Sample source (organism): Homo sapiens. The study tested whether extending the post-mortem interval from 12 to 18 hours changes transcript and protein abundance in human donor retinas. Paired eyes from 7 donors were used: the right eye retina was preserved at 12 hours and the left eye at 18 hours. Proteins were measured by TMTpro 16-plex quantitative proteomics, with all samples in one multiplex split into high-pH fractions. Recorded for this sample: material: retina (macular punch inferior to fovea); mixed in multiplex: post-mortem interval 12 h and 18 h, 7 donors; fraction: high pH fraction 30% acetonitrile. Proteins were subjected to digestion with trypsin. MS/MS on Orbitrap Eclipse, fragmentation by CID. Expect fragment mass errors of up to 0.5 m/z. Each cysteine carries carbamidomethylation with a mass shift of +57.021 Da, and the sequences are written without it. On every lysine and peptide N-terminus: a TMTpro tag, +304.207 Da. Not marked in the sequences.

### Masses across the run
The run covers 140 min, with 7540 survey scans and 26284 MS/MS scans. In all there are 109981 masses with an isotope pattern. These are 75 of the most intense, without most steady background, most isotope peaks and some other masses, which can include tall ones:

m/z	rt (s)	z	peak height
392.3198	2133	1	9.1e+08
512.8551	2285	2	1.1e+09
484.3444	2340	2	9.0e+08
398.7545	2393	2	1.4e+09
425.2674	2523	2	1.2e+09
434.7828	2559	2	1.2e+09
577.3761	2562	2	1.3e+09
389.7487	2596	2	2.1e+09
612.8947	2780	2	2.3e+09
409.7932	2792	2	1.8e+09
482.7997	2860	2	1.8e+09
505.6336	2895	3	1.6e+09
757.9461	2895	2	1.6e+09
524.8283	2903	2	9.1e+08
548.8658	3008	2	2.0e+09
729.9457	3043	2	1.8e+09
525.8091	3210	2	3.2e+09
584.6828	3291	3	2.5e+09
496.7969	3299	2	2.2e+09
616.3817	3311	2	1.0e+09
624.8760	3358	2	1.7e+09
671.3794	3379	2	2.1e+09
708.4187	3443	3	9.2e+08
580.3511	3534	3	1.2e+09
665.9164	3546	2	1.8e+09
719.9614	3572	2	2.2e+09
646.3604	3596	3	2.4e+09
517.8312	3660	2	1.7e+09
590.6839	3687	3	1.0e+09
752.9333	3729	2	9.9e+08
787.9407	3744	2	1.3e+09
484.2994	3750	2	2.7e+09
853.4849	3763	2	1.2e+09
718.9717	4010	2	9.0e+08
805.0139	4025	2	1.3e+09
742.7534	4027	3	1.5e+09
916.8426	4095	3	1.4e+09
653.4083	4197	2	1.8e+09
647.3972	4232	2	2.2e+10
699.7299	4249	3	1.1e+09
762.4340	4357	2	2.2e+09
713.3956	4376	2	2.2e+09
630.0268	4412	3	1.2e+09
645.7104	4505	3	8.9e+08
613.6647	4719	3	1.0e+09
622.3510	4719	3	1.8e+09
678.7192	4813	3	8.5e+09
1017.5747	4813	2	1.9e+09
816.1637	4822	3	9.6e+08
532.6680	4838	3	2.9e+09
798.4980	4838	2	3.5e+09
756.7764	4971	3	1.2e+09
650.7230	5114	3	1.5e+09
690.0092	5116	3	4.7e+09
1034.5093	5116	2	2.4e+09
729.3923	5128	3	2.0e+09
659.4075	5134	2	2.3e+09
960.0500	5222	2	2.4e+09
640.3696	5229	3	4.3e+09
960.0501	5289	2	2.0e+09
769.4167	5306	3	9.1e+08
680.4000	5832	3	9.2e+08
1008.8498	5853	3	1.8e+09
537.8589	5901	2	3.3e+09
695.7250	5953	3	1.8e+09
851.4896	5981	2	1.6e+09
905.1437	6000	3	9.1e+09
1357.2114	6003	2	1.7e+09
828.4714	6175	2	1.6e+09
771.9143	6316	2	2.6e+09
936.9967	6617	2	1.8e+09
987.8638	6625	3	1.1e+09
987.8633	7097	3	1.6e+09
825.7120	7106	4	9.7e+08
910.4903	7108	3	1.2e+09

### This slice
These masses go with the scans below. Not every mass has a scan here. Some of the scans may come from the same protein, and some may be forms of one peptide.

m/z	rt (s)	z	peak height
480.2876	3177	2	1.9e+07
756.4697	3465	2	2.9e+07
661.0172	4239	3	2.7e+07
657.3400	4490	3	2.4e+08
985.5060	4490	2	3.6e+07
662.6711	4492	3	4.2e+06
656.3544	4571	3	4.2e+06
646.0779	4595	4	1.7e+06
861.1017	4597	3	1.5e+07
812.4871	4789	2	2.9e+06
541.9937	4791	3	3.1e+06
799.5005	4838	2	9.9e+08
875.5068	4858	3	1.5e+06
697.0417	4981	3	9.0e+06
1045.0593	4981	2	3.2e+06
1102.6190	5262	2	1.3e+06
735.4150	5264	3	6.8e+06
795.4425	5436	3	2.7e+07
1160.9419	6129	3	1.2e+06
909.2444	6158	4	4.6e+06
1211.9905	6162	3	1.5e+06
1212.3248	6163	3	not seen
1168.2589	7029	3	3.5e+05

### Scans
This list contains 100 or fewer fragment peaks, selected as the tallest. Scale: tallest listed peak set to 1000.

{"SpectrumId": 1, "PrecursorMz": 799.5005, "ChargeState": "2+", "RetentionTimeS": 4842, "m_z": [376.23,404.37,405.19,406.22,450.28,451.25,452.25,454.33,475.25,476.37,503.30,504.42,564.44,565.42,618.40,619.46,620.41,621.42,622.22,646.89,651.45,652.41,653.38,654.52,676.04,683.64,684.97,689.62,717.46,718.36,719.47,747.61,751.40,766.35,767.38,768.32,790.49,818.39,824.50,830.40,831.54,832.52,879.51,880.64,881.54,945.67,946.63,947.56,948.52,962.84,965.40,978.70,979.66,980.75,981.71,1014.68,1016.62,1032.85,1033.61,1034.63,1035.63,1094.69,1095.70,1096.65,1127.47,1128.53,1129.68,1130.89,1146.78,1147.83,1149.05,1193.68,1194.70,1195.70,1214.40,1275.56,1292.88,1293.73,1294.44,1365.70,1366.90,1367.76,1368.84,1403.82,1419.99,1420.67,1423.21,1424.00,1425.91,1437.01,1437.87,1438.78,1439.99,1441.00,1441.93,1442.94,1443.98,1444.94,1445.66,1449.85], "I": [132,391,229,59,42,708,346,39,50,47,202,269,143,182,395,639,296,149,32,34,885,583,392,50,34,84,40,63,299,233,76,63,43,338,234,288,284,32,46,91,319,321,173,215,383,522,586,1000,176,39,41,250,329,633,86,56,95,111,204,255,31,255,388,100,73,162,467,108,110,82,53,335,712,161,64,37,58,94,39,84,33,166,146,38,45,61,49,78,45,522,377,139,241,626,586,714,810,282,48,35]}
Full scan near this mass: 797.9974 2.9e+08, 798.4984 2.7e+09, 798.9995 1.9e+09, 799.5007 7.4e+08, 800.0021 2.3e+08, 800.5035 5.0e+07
Ion assignments: 451.25 y1, 564.44 y2, 651.45 y3, 1033.61 y6, 1146.78 y7, 565.42 b2, 947.56 b5, 1034.63 b6, 832.52 b4-H2O, 1016.62 b6-H2O or y6-NH3, 1129.68 b7-H2O or y7-NH3, 790.49 p-H2O++, 948.52 b5 M+1, 1035.63 b6 M+1, 1147.83 y7 M+1
First choice: FIREPSLK
ID confidence: moderate, 65%
Next best: VVDVGATSLK selected as M+1 (very low, 10%)
The evidence is split between these peptides.

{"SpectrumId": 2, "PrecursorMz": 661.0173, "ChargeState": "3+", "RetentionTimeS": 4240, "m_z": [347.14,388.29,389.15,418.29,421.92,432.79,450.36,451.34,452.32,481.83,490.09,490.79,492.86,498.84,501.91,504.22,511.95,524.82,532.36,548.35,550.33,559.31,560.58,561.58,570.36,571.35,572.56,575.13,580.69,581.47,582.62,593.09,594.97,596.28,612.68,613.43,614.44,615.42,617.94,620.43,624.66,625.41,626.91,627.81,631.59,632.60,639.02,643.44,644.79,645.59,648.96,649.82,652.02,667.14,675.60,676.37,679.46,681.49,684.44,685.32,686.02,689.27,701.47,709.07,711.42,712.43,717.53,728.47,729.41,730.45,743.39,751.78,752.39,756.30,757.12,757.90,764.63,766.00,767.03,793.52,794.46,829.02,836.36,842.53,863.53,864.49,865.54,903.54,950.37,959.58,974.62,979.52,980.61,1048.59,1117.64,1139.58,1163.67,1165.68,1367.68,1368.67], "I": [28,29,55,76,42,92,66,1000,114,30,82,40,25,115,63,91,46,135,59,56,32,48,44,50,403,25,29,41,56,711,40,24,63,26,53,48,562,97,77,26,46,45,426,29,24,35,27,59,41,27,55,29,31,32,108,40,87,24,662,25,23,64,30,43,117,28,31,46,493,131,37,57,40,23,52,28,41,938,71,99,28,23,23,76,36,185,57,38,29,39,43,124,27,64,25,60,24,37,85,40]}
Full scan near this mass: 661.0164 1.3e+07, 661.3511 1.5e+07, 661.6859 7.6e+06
Ion assignments: 451.34 y1, 614.44 y2, 729.41 y3, 842.53 y4, 501.91 y5++, 1117.64 y6, 559.31 y6++, 418.29 b1, 532.36 b2, 679.46 b3, 793.52 b4, 864.49 b5, 432.79 b5++, 979.52 b6, 490.09 b6++, 1139.58 b7, 570.36 b7++, 626.91 b8++, 1367.68 b9, 684.44 b9++, 766.00 b10++, 711.42 y3-H2O, 675.60 b9-H2O++, 504.22 a2, 452.32 y1 M+1, 615.42 y2 M+1, 730.45 y3 M+1, 794.46 b4 M+1, 865.54 b5 M+1, 980.61 b6 M+1, 1368.67 b9 M+1
First choice: LNFNADCLDYK
ID confidence: very high, 99%
Next best: none

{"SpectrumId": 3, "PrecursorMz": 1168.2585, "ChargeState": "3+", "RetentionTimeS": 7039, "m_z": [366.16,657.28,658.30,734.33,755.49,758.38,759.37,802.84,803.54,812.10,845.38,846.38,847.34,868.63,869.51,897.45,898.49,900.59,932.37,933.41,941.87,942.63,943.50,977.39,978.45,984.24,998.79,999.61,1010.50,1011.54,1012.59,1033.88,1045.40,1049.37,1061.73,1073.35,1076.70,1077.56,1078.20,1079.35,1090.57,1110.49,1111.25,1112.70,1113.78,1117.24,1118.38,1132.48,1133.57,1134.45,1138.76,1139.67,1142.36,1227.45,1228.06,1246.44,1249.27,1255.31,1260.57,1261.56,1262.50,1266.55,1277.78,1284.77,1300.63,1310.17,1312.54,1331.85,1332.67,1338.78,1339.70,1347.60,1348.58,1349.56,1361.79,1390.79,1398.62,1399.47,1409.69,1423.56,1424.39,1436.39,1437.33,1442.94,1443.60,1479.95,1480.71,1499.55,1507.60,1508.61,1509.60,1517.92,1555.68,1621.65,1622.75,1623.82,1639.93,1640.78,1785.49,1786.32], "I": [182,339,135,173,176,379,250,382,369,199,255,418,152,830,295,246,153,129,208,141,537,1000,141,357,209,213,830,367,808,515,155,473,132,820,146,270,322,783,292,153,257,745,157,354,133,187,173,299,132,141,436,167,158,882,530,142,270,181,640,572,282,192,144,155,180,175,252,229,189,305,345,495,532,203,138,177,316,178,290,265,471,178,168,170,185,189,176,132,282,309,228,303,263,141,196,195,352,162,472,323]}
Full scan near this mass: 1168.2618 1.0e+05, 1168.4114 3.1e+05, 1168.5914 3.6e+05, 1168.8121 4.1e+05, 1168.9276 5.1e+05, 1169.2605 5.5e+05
Ion assignments: 846.38 y7, 977.39 y8, 1260.57 y11, 1347.60 y12, 1507.60 y13, 734.33 b4, 897.45 b5, 1010.50 b6, 1622.75 b12, 941.87 b14++, 998.79 b15++, 1442.94 b23++, 1090.57 b7-NH3, 847.34 y7 M+1, 898.49 b5 M+1, 978.45 y8 M+1, 1011.54 b6 M+1, 1261.56 y11 M+1, 1508.61 y13 M+1, 1623.82 b12 M+1
First choice: GQMIYLPEADSILFLCSPSVMNLDDLTR
ID confidence: high, 90%
Next best: none

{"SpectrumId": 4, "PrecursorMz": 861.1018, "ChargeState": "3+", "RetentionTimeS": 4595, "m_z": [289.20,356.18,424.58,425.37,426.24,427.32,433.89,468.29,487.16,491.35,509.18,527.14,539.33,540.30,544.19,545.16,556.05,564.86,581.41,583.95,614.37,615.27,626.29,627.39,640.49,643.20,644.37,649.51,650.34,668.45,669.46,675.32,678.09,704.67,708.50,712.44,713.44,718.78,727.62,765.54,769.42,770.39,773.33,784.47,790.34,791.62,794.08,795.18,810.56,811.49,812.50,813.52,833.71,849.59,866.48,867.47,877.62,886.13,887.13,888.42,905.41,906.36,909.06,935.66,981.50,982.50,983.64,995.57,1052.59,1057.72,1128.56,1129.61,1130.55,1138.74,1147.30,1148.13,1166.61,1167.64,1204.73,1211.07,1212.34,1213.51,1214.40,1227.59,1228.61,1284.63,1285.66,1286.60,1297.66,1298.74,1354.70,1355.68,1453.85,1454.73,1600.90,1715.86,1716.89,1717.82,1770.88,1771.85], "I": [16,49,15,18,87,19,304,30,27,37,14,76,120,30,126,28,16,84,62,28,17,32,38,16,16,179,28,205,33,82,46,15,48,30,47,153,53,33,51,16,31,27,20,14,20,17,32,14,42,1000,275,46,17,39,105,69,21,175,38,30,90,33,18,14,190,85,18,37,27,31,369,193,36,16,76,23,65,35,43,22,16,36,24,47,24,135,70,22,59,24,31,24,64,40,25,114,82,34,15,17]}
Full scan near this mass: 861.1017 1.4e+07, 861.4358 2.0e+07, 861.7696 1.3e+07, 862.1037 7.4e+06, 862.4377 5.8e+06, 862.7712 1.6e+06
Ion assignments: 289.20 y2, 426.24 y3, 539.33 y4, 668.45 y5, 769.42 y6, 866.48 y7, 433.89 y7++, 981.50 y8, 491.35 y8++, 1128.56 y9, 564.86 y9++, 1227.59 y10, 1284.63 y11, 643.20 y11++, 708.50 y12++, 794.08 y14++, 1770.88 y16, 886.13 y16++, 1057.72 y19++, 468.29 b1, 581.41 b2, 712.44 b3, 811.49 b4, 995.57 b6, 1052.59 b7, 1166.61 b8, 1297.66 b9, 649.51 b9++, 1354.70 b10, 678.09 b10++, 1453.85 b11, 727.62 b11++, 1600.90 b12, 1715.86 b13, 1147.30 b18++, 427.32 y3 M+1, 540.30 y4 M+1, 669.46 y5 M+1, 713.44 b3 M+1, 812.50 b4 M+1, 867.47 y7 M+1, 982.50 y8 M+1, 1129.61 y9 M+1, 1167.64 b8 M+1, 1228.61 y10 M+1, 1285.66 y11 M+1, 1298.74 b9 M+1, 1355.68 b10 M+1, 1454.73 b11 M+1, 1716.89 b13 M+1, 1771.85 y16 M+1
First choice: YIMVPSGNMGVFDPTEIHNR
ID confidence: very high, 99%
Next best: none

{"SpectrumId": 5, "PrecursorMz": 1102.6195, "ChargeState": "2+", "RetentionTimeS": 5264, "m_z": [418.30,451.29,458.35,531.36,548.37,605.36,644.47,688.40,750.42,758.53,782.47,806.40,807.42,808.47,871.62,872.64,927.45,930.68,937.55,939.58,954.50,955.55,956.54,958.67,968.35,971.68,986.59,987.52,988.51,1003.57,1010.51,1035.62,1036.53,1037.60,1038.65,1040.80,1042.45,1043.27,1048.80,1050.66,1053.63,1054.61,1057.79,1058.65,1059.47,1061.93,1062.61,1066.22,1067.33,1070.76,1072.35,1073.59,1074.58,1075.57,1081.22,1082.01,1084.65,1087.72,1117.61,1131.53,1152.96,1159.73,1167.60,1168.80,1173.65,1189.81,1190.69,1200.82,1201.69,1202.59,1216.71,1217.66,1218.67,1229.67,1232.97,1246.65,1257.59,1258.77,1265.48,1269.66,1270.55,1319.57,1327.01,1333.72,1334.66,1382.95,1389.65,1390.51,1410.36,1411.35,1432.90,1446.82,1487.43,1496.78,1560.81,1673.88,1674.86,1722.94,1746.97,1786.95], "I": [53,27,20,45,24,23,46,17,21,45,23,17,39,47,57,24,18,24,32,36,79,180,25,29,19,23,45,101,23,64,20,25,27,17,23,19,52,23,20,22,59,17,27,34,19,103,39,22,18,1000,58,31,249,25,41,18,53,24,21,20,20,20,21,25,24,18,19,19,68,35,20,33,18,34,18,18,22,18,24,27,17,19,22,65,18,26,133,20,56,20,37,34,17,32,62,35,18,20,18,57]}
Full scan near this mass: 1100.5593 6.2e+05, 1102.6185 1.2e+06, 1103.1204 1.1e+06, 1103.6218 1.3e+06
Ion assignments: 458.35 y4, 688.40 y6, 1003.57 y9, 1117.61 y10, 1333.72 y12, 1446.82 y13, 1560.81 y14, 1673.88 y15, 418.30 b1, 531.36 b2, 644.47 b3, 758.53 b4, 871.62 b5, 958.67 b6, 1087.72 b7, 1201.69 b8, 1746.97 b13, 986.59 y9-NH3, 1229.67 y11-NH3, 1070.76 b7-NH3, 930.68 a6, 872.64 b5 M+1, 1202.59 b8 M+1, 1334.66 y12 M+1, 1674.86 y15 M+1
First choice: LLLNLSENPAM(ox)TEGLLR
ID confidence: very high, 99%
Next best: none

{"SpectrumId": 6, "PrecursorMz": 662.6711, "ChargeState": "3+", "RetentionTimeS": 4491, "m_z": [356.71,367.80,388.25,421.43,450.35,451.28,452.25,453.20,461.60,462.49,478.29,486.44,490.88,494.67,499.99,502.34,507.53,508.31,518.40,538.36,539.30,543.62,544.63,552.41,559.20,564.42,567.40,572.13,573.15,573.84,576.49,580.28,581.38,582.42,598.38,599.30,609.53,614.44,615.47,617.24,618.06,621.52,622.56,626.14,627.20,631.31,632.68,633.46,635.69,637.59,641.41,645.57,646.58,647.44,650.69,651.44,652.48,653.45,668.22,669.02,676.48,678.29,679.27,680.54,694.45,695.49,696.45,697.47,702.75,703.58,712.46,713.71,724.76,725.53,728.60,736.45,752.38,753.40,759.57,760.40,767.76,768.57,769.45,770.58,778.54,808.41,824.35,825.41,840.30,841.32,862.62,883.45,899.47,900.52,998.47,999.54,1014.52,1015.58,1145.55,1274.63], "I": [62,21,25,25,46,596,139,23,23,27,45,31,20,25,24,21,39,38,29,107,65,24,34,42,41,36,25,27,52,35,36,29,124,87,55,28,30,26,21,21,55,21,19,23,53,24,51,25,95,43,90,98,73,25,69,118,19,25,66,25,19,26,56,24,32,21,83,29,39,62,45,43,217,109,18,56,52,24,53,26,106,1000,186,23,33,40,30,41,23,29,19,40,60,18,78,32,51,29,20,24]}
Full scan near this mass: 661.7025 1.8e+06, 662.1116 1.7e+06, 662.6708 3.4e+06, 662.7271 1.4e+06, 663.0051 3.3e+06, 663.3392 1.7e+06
Ion assignments: 451.28 y1, 582.42 y2, 696.45 y3, 825.41 y4, 767.76 y11++, 580.28 b3, 752.38 b5, 899.47 b6, 1014.52 b7, 581.38 b8++, 645.57 b9++, 768.57 b11++, 697.47 y3 M+1, 753.40 b5 M+1, 900.52 b6 M+1, 1015.58 b7 M+1
First choice: M(ox)AGTAFDFENMK
ID confidence: high, 85%
Next best: MAGTAFDFENM(ox)K (very low, 10%)
The fragments leave the site open.

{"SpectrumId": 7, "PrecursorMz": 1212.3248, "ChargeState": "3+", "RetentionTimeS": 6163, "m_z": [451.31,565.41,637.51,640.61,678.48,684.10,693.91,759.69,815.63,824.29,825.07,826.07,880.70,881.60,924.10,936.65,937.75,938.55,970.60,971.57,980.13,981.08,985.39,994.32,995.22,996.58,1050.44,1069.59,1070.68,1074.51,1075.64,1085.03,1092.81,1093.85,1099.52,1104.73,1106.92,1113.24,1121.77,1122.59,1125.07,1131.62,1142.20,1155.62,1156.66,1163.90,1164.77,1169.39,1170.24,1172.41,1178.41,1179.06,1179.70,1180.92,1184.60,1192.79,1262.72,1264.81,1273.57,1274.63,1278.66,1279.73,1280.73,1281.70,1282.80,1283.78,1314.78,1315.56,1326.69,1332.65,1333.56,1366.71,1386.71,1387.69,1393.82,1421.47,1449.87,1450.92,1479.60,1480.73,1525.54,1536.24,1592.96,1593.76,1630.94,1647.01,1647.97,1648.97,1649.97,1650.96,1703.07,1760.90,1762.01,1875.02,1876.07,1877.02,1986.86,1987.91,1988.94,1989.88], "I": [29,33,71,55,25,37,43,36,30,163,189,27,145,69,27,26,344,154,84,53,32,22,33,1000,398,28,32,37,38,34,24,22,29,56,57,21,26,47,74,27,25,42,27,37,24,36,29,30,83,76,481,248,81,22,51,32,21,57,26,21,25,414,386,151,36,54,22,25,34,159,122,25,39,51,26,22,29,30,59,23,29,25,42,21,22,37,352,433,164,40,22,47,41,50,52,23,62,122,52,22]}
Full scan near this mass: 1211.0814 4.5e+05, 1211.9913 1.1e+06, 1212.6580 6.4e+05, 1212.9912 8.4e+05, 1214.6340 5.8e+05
Ion assignments: 451.31 y1, 565.41 y2, 678.48 y3, 970.60 y5, 1069.59 y6, 1279.73 y8, 1449.87 y10, 1647.97 y12, 1760.90 y13, 1074.51 b7, 1273.57 b9, 1386.71 b10, 880.70 b13++, 1875.02 b14, 937.75 b14++, 1987.91 b15, 994.32 b15++, 1178.41 b19++, 1283.78 b21++, 1592.96 b26++, 1262.72 y8-NH3, 1630.94 y12-NH3, 1184.60 b8-H2O, 824.29 b12++ or y12++, 971.57 y5 M+1, 1075.64 b7 M+1, 1274.63 b9 M+1, 1280.73 y8 M+1, 1450.92 y10 M+1, 1648.97 y12 M+1, 1762.01 y13 M+1, 1988.94 b15 M+1
First choice: HLEGMSDQAIMELN(deam)LPTGIPIVYELNK
ID confidence: low, 60%
Next best: HLEGMSDQAIMELNLPTGIPIVYELN(deam)K (very low, 30%)

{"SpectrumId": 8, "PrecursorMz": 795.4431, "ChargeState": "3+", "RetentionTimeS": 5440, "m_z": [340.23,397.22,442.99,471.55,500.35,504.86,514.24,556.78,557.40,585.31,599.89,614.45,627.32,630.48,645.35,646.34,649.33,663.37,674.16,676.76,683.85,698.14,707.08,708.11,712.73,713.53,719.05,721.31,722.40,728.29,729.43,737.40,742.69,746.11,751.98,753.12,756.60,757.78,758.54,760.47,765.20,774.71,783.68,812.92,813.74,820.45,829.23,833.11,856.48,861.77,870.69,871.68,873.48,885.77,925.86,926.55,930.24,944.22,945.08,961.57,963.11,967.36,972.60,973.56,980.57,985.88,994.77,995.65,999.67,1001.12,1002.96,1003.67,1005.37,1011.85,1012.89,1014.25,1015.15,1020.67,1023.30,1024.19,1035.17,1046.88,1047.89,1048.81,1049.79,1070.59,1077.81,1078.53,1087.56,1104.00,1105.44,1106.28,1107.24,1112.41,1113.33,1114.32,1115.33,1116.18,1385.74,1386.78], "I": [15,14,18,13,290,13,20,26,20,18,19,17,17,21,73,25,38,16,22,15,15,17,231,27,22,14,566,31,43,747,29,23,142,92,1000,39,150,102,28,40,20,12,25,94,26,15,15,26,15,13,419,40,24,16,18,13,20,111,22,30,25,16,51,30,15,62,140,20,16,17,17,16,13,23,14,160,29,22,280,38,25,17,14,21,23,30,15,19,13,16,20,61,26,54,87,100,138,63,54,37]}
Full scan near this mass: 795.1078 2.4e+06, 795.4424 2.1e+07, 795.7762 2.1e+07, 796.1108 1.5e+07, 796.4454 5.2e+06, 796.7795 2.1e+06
Ion assignments: 645.35 y6, 760.47 y7, 873.48 y8, 972.60 y9, 1385.74 y13, 737.40 b1, 500.35 b3++, 707.08 b7++, 756.60 b8++, 812.92 b9++, 870.69 b10++, 944.22 b11++, 994.77 b12++, 1023.30 b13++, 728.29 b14+++, 751.98 b15+++, 1014.25 b13-H2O++, 646.34 y6 M+1, 973.56 y9 M+1, 1386.78 y13 M+1
First choice: KFDLGQDVIDFTGHAL
ID confidence: very high, 99%
Next best: none

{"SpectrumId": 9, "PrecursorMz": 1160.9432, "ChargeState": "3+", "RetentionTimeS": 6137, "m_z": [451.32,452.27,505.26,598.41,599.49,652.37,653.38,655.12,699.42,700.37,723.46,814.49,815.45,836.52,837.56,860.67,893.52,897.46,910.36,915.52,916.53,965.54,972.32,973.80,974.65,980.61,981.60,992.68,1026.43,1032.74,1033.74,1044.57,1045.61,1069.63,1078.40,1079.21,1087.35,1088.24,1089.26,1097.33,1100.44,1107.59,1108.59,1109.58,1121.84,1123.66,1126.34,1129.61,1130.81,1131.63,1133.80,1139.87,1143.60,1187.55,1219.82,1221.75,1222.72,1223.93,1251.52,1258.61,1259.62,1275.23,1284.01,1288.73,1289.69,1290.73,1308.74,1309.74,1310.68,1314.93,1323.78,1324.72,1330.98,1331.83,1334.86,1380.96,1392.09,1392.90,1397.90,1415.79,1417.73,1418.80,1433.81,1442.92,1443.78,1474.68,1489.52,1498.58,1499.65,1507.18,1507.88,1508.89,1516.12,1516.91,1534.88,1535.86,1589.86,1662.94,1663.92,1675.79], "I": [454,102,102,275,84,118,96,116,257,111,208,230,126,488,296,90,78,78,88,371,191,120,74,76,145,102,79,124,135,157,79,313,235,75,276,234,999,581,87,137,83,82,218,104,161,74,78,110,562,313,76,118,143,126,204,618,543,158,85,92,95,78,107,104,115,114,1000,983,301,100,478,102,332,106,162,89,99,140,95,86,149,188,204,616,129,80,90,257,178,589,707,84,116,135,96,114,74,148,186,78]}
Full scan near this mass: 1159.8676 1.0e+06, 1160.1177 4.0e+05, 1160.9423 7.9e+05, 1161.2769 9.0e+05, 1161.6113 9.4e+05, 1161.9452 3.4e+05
Ion assignments: 451.32 y1, 598.41 y2, 699.42 y3, 814.49 y4, 915.52 y5, 1044.57 y6, 1288.73 y8, 1417.73 y9, 973.80 y15++, 1087.35 y17++, 1130.81 y18++, 505.26 b2, 652.37 b3, 723.46 b4, 836.52 b5, 893.52 b6, 980.61 b7, 1108.59 b8, 1221.75 b9, 1308.74 b10, 1534.88 b12, 1662.94 b13, 860.67 b14++, 1032.74 b18++, 1097.33 b19++, 1284.01 b22++, 897.46 y5-H2O, 452.27 y1 M+1, 599.49 y2 M+1, 700.37 y3 M+1, 815.45 y4 M+1, 837.56 b5 M+1, 916.53 y5 M+1, 981.60 b7 M+1, 1045.61 y6 M+1, 1109.58 b8 M+1, 1222.72 b9 M+1, 1309.74 b10 M+1, 1535.86 b12 M+1, 1663.92 b13 M+1
First choice: SLFAIGSQLSPEQGSSGIEMLETDTFK
ID confidence: very high, 99%
Next best: none

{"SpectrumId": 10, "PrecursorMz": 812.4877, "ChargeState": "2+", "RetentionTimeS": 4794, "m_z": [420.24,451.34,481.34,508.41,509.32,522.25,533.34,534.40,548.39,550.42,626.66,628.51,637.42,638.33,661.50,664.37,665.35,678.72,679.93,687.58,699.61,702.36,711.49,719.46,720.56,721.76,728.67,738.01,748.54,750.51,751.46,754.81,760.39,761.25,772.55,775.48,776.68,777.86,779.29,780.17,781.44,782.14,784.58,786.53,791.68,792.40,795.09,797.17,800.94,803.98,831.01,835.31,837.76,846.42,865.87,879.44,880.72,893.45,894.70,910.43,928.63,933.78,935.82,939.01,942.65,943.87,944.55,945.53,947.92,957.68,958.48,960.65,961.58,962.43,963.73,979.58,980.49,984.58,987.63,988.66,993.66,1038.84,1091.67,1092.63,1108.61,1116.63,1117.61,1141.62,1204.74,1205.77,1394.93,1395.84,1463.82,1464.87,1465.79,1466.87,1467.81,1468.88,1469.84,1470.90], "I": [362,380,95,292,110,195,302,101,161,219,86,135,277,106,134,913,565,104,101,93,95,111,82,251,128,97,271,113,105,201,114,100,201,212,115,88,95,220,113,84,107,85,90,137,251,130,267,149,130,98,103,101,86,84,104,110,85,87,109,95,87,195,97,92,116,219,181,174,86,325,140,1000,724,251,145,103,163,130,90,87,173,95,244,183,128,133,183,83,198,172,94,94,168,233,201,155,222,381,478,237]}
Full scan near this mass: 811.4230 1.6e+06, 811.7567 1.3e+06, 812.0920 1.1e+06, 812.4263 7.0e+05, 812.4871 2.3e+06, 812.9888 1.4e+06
Ion assignments: 451.34 y1, 508.41 y2, 637.42 y3, 750.51 y4, 960.65 y6, 1091.67 y7, 1204.74 y8, 420.24 b1, 533.34 b2, 664.37 b3, 987.63 b6, 1116.63 b7, 942.65 y6-H2O, 509.32 y2 M+1, 534.40 b2 M+1, 638.33 y3 M+1, 751.46 y4 M+1, 961.58 y6 M+1, 1092.63 y7 M+1, 1205.77 y8 M+1
First choice: DLMPLLEGK
ID confidence: very high, 99%
Next best: none

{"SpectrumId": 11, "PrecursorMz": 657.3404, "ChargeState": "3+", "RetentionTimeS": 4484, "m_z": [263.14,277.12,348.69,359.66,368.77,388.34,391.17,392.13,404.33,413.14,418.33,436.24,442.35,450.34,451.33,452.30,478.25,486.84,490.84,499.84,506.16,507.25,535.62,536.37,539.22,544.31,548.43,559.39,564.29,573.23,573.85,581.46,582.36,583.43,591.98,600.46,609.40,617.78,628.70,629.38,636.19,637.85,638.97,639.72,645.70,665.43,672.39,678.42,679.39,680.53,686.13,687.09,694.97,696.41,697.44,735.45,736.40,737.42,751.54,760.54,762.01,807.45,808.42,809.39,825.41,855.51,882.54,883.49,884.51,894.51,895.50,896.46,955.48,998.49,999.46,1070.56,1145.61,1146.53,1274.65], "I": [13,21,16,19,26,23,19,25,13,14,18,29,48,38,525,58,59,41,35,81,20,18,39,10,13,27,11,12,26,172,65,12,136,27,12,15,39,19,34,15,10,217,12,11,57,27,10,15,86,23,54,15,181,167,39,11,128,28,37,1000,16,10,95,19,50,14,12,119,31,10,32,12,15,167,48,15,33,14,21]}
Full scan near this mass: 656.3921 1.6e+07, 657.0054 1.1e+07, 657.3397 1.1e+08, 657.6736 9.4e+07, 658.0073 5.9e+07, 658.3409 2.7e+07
Relative to scan 6, this peptide measures about 15.99 Da lighter. The peaks in common include scan 6's y1, y2, y3 and y4. Moved by the same mass, divided by the ion's charge: scan 6's b5 to 736.40, b6 to 883.49, b7 to 998.49, b8++ to 573.23, b9++ to 637.85.
Ion assignments: 451.33 y1, 582.36 y2, 696.41 y3, 825.41 y4, 486.84 y5++, 544.31 y6++, 436.24 b1, 665.43 b4, 736.40 b5, 883.49 b6, 442.35 b6++, 998.49 b7, 499.84 b7++, 1145.61 b8, 573.23 b8++, 1274.65 b9, 637.85 b9++, 760.54 b11++, 679.39 y3-NH3, 808.42 y4-NH3, 490.84 b7-H2O++, 751.54 b11-H2O++, 694.97 b10++ or y9-H2O++, 452.30 y1 M+1, 583.43 y2 M+1, 680.53 y3-NH3 M+1, 697.44 y3 M+1, 737.42 b5 M+1, 809.39 y4-NH3 M+1, 884.51 b6 M+1, 999.46 b7 M+1, 1146.53 b8 M+1
First choice: MAGTAFDFENMK
ID confidence: very high, 99%
Next best: none

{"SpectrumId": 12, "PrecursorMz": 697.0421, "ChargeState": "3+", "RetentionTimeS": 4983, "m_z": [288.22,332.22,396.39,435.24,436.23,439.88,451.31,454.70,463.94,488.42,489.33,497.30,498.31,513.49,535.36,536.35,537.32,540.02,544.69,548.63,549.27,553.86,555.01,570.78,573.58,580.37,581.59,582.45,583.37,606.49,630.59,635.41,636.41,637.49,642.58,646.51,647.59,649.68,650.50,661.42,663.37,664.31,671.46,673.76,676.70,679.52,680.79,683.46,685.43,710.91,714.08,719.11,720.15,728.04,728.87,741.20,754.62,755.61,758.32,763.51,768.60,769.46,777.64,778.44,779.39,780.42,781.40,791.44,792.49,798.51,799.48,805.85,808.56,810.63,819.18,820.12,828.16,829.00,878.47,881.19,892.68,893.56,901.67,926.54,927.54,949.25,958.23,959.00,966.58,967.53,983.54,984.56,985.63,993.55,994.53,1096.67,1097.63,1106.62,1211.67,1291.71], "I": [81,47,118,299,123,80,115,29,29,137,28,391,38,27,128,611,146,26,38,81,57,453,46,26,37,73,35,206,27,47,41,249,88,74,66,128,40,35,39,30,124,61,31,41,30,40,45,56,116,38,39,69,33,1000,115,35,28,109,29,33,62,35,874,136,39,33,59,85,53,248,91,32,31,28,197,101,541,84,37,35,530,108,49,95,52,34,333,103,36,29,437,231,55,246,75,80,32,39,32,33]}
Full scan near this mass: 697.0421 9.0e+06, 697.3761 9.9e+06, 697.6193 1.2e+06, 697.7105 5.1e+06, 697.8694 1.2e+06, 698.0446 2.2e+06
Ion assignments: 288.22 y2, 435.24 y3, 536.35 y4, 635.41 y5, 798.51 y6, 926.54 y7, 463.94 y7++, 983.54 y8, 1096.67 y9, 548.63 y9++, 1211.67 y10, 606.49 y10++, 714.08 y12++, 535.36 b2, 663.37 b3, 791.44 b4, 396.39 b4++, 878.47 b5, 439.88 b5++, 993.55 b6, 497.30 b6++, 1106.62 b7, 553.86 b7++, 582.45 b8++, 1291.71 b9, 646.51 b9++, 728.04 b10++, 777.64 b11++, 828.16 b12++, 958.23 b14++, 781.40 y6-NH3, 892.68 b13-H2O++, 819.18 b12-H2O++ or y14-NH3++, 537.32 y4 M+1, 636.41 y5 M+1, 664.31 b3 M+1, 792.49 b4 M+1, 799.48 y6 M+1, 927.54 y7 M+1, 984.56 y8 M+1, 994.53 b6 M+1, 1097.63 y9 M+1
First choice: MVQQSDLGQYVTFLR
ID confidence: very high, 99%
Next best: none

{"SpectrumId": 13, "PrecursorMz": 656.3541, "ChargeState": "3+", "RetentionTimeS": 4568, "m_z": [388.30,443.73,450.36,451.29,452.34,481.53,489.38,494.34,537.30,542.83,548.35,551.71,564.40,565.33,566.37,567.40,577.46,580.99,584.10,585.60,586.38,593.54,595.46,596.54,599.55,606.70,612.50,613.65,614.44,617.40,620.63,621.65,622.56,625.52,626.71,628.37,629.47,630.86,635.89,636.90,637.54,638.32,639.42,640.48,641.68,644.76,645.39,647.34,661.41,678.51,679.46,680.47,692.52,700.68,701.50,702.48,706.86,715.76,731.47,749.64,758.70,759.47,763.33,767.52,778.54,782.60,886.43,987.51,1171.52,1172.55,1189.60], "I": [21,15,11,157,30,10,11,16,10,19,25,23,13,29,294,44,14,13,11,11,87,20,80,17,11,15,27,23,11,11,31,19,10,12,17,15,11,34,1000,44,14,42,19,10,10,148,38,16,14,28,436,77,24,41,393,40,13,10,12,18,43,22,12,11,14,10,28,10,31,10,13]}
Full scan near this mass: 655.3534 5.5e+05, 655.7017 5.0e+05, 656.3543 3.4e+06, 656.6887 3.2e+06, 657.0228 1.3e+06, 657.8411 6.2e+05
Ion assignments: 451.29 y1, 566.37 y2, 679.46 y3, 886.43 b4, 551.71 b6++, 595.46 b7++, 644.76 b8++, 701.50 b9++, 548.35 y2-H2O, 1171.52 b7-H2O, 586.38 b7-H2O++, 635.89 b8-H2O++, 692.52 b9-H2O++, 452.34 y1 M+1, 567.40 y2 M+1, 680.47 y3 M+1, 1172.55 b7-H2O M+1
First choice: TMYWTDSVLDK
ID confidence: very high, 99%
Next best: none

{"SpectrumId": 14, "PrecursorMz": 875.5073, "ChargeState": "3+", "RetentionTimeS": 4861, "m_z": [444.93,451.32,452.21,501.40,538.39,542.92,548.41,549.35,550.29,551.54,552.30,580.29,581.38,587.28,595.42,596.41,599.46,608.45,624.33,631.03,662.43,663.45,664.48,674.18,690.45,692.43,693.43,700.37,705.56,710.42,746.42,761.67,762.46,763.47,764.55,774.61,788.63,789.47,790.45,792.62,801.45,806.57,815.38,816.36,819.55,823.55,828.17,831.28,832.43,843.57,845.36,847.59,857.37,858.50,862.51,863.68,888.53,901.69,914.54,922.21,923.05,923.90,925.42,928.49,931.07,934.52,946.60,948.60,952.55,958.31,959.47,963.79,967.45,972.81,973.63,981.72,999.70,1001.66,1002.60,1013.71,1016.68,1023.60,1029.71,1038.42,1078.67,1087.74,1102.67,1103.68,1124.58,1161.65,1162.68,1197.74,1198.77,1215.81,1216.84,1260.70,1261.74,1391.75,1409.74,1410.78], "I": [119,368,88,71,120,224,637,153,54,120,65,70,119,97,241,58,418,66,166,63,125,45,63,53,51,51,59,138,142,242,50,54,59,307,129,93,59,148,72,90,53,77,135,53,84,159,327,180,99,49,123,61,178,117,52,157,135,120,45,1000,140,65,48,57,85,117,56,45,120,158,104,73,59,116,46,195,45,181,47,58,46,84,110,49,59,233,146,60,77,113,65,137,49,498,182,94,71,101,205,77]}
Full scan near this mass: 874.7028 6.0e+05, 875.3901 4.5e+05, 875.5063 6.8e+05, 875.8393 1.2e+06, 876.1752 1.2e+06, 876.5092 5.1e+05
Ion assignments: 451.32 y1, 538.39 y2, 595.42 y3, 710.42 y4, 823.55 y5, 952.55 y6, 1023.60 y7, 1124.58 y8, 1409.74 y11, 705.56 y11++, 690.45 b4, 789.47 b5, 888.53 b6, 1001.66 b7, 1102.67 b8, 1215.81 b9, 801.45 b13++, 901.69 b15++, 958.31 b16++, 1087.74 b19++, 692.43 y4-H2O, 693.43 y4-NH3, 934.52 y6-H2O, 1391.75 y11-H2O, 1197.74 b9-H2O, 792.62 b13-H2O++, 828.17 b14-H2O++, 548.41 a3, 662.43 a4, 452.21 y1 M+1, 596.41 y3 M+1, 790.45 b5 M+1, 1002.60 b7 M+1, 1103.68 b8 M+1, 1216.84 b9 M+1, 1410.78 y11 M+1
First choice: ITGNVVITLPTSTAELDGSK
ID confidence: very high, 99%
Next best: none

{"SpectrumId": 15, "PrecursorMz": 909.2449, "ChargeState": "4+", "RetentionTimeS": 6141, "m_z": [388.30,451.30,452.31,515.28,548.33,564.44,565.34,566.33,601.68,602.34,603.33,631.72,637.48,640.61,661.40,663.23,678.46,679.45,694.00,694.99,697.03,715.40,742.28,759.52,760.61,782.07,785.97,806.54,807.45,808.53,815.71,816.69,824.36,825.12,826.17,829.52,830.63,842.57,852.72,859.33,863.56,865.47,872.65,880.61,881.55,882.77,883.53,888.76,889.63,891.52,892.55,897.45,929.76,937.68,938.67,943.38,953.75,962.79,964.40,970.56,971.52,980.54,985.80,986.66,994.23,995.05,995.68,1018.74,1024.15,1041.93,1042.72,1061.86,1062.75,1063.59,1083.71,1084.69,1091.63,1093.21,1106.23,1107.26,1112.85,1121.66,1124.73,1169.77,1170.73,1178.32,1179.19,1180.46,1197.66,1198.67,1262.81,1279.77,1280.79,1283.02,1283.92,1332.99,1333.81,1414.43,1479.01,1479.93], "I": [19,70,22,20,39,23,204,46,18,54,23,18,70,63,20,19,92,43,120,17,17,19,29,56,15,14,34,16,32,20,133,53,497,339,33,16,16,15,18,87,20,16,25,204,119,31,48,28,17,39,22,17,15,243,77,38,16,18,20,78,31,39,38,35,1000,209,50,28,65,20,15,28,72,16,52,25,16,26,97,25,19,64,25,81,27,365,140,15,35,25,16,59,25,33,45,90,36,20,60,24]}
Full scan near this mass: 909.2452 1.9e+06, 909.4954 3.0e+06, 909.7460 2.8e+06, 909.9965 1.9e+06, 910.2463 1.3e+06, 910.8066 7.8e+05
Ion assignments: 451.30 y1, 565.34 y2, 678.46 y3, 807.45 y4, 970.56 y5, 1279.77 y8, 1124.73 y17++, 694.00 b10++, 880.61 b13++, 937.68 b14++, 994.23 b15++, 1093.21 b17++, 1121.66 b18++, 1178.32 b19++, 1332.99 b22++, 548.33 y2-NH3, 661.40 y3-NH3, 824.36 b12++ or y12++, 452.31 y1 M+1, 566.33 y2 M+1, 679.45 y3 M+1, 808.53 y4 M+1, 971.52 y5 M+1
First choice: HLEGMSDQAIMELNLPTGIPIVYELNK
ID confidence: very high, 99%
Next best: none

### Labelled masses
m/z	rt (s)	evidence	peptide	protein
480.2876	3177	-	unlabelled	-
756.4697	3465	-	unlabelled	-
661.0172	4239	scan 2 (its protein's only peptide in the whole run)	LNFNADCLDYK	OTX2 (rests on one peptide)
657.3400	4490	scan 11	MAGTAFDFENMK	GDI1
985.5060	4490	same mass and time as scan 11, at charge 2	MAGTAFDFENMK	GDI1
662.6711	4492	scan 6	M(ox)AGTAFDFENMK (site uncertain)	GDI1
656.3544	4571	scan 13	TMYWTDSVLDK	NID2
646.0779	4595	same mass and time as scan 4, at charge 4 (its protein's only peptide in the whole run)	YIMVPSGNMGVFDPTEIHNR	CNIH4 (rests on one peptide)
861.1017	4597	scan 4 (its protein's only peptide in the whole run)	YIMVPSGNMGVFDPTEIHNR	CNIH4 (rests on one peptide)
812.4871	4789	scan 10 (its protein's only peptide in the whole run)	DLMPLLEGK	STS (rests on one peptide)
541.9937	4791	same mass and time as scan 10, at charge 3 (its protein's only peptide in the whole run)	DLMPLLEGK	STS (rests on one peptide)
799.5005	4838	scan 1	FIREPSLK (uncertain)	ALG2, if the peptide is right
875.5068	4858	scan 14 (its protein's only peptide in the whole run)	ITGNVVITLPTSTAELDGSK	KIAA0319L (rests on one peptide)
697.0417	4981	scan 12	MVQQSDLGQYVTFLR	ALG2
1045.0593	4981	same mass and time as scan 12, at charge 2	MVQQSDLGQYVTFLR	ALG2
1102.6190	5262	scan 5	LLLNLSENPAM(ox)TEGLLR	ARMC10
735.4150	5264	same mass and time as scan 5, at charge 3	LLLNLSENPAM(ox)TEGLLR	ARMC10
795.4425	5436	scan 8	KFDLGQDVIDFTGHAL	GDI1 (or a close relative)
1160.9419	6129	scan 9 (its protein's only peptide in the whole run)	SLFAIGSQLSPEQGSSGIEMLETDTFK	TRAPPC4 (rests on one peptide)
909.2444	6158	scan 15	HLEGMSDQAIMELNLPTGIPIVYELNK	PGAM2
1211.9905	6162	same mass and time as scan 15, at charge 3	HLEGMSDQAIMELNLPTGIPIVYELNK	PGAM2
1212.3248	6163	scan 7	HLEGMSDQAIMELN(deam)LPTGIPIVYELNK (uncertain)	PGAM2
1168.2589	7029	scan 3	GQMIYLPEADSILFLCSPSVMNLDDLTR	GUCY1B1

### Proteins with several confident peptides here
- Scans 6, 8 and 11: 2 peptides of Rab GDP dissociation inhibitor alpha (GDI1, P31150). These scans cover residues 174-189 and 424-435 of its 447 residues. 1 of the peptides could also come from a close relative.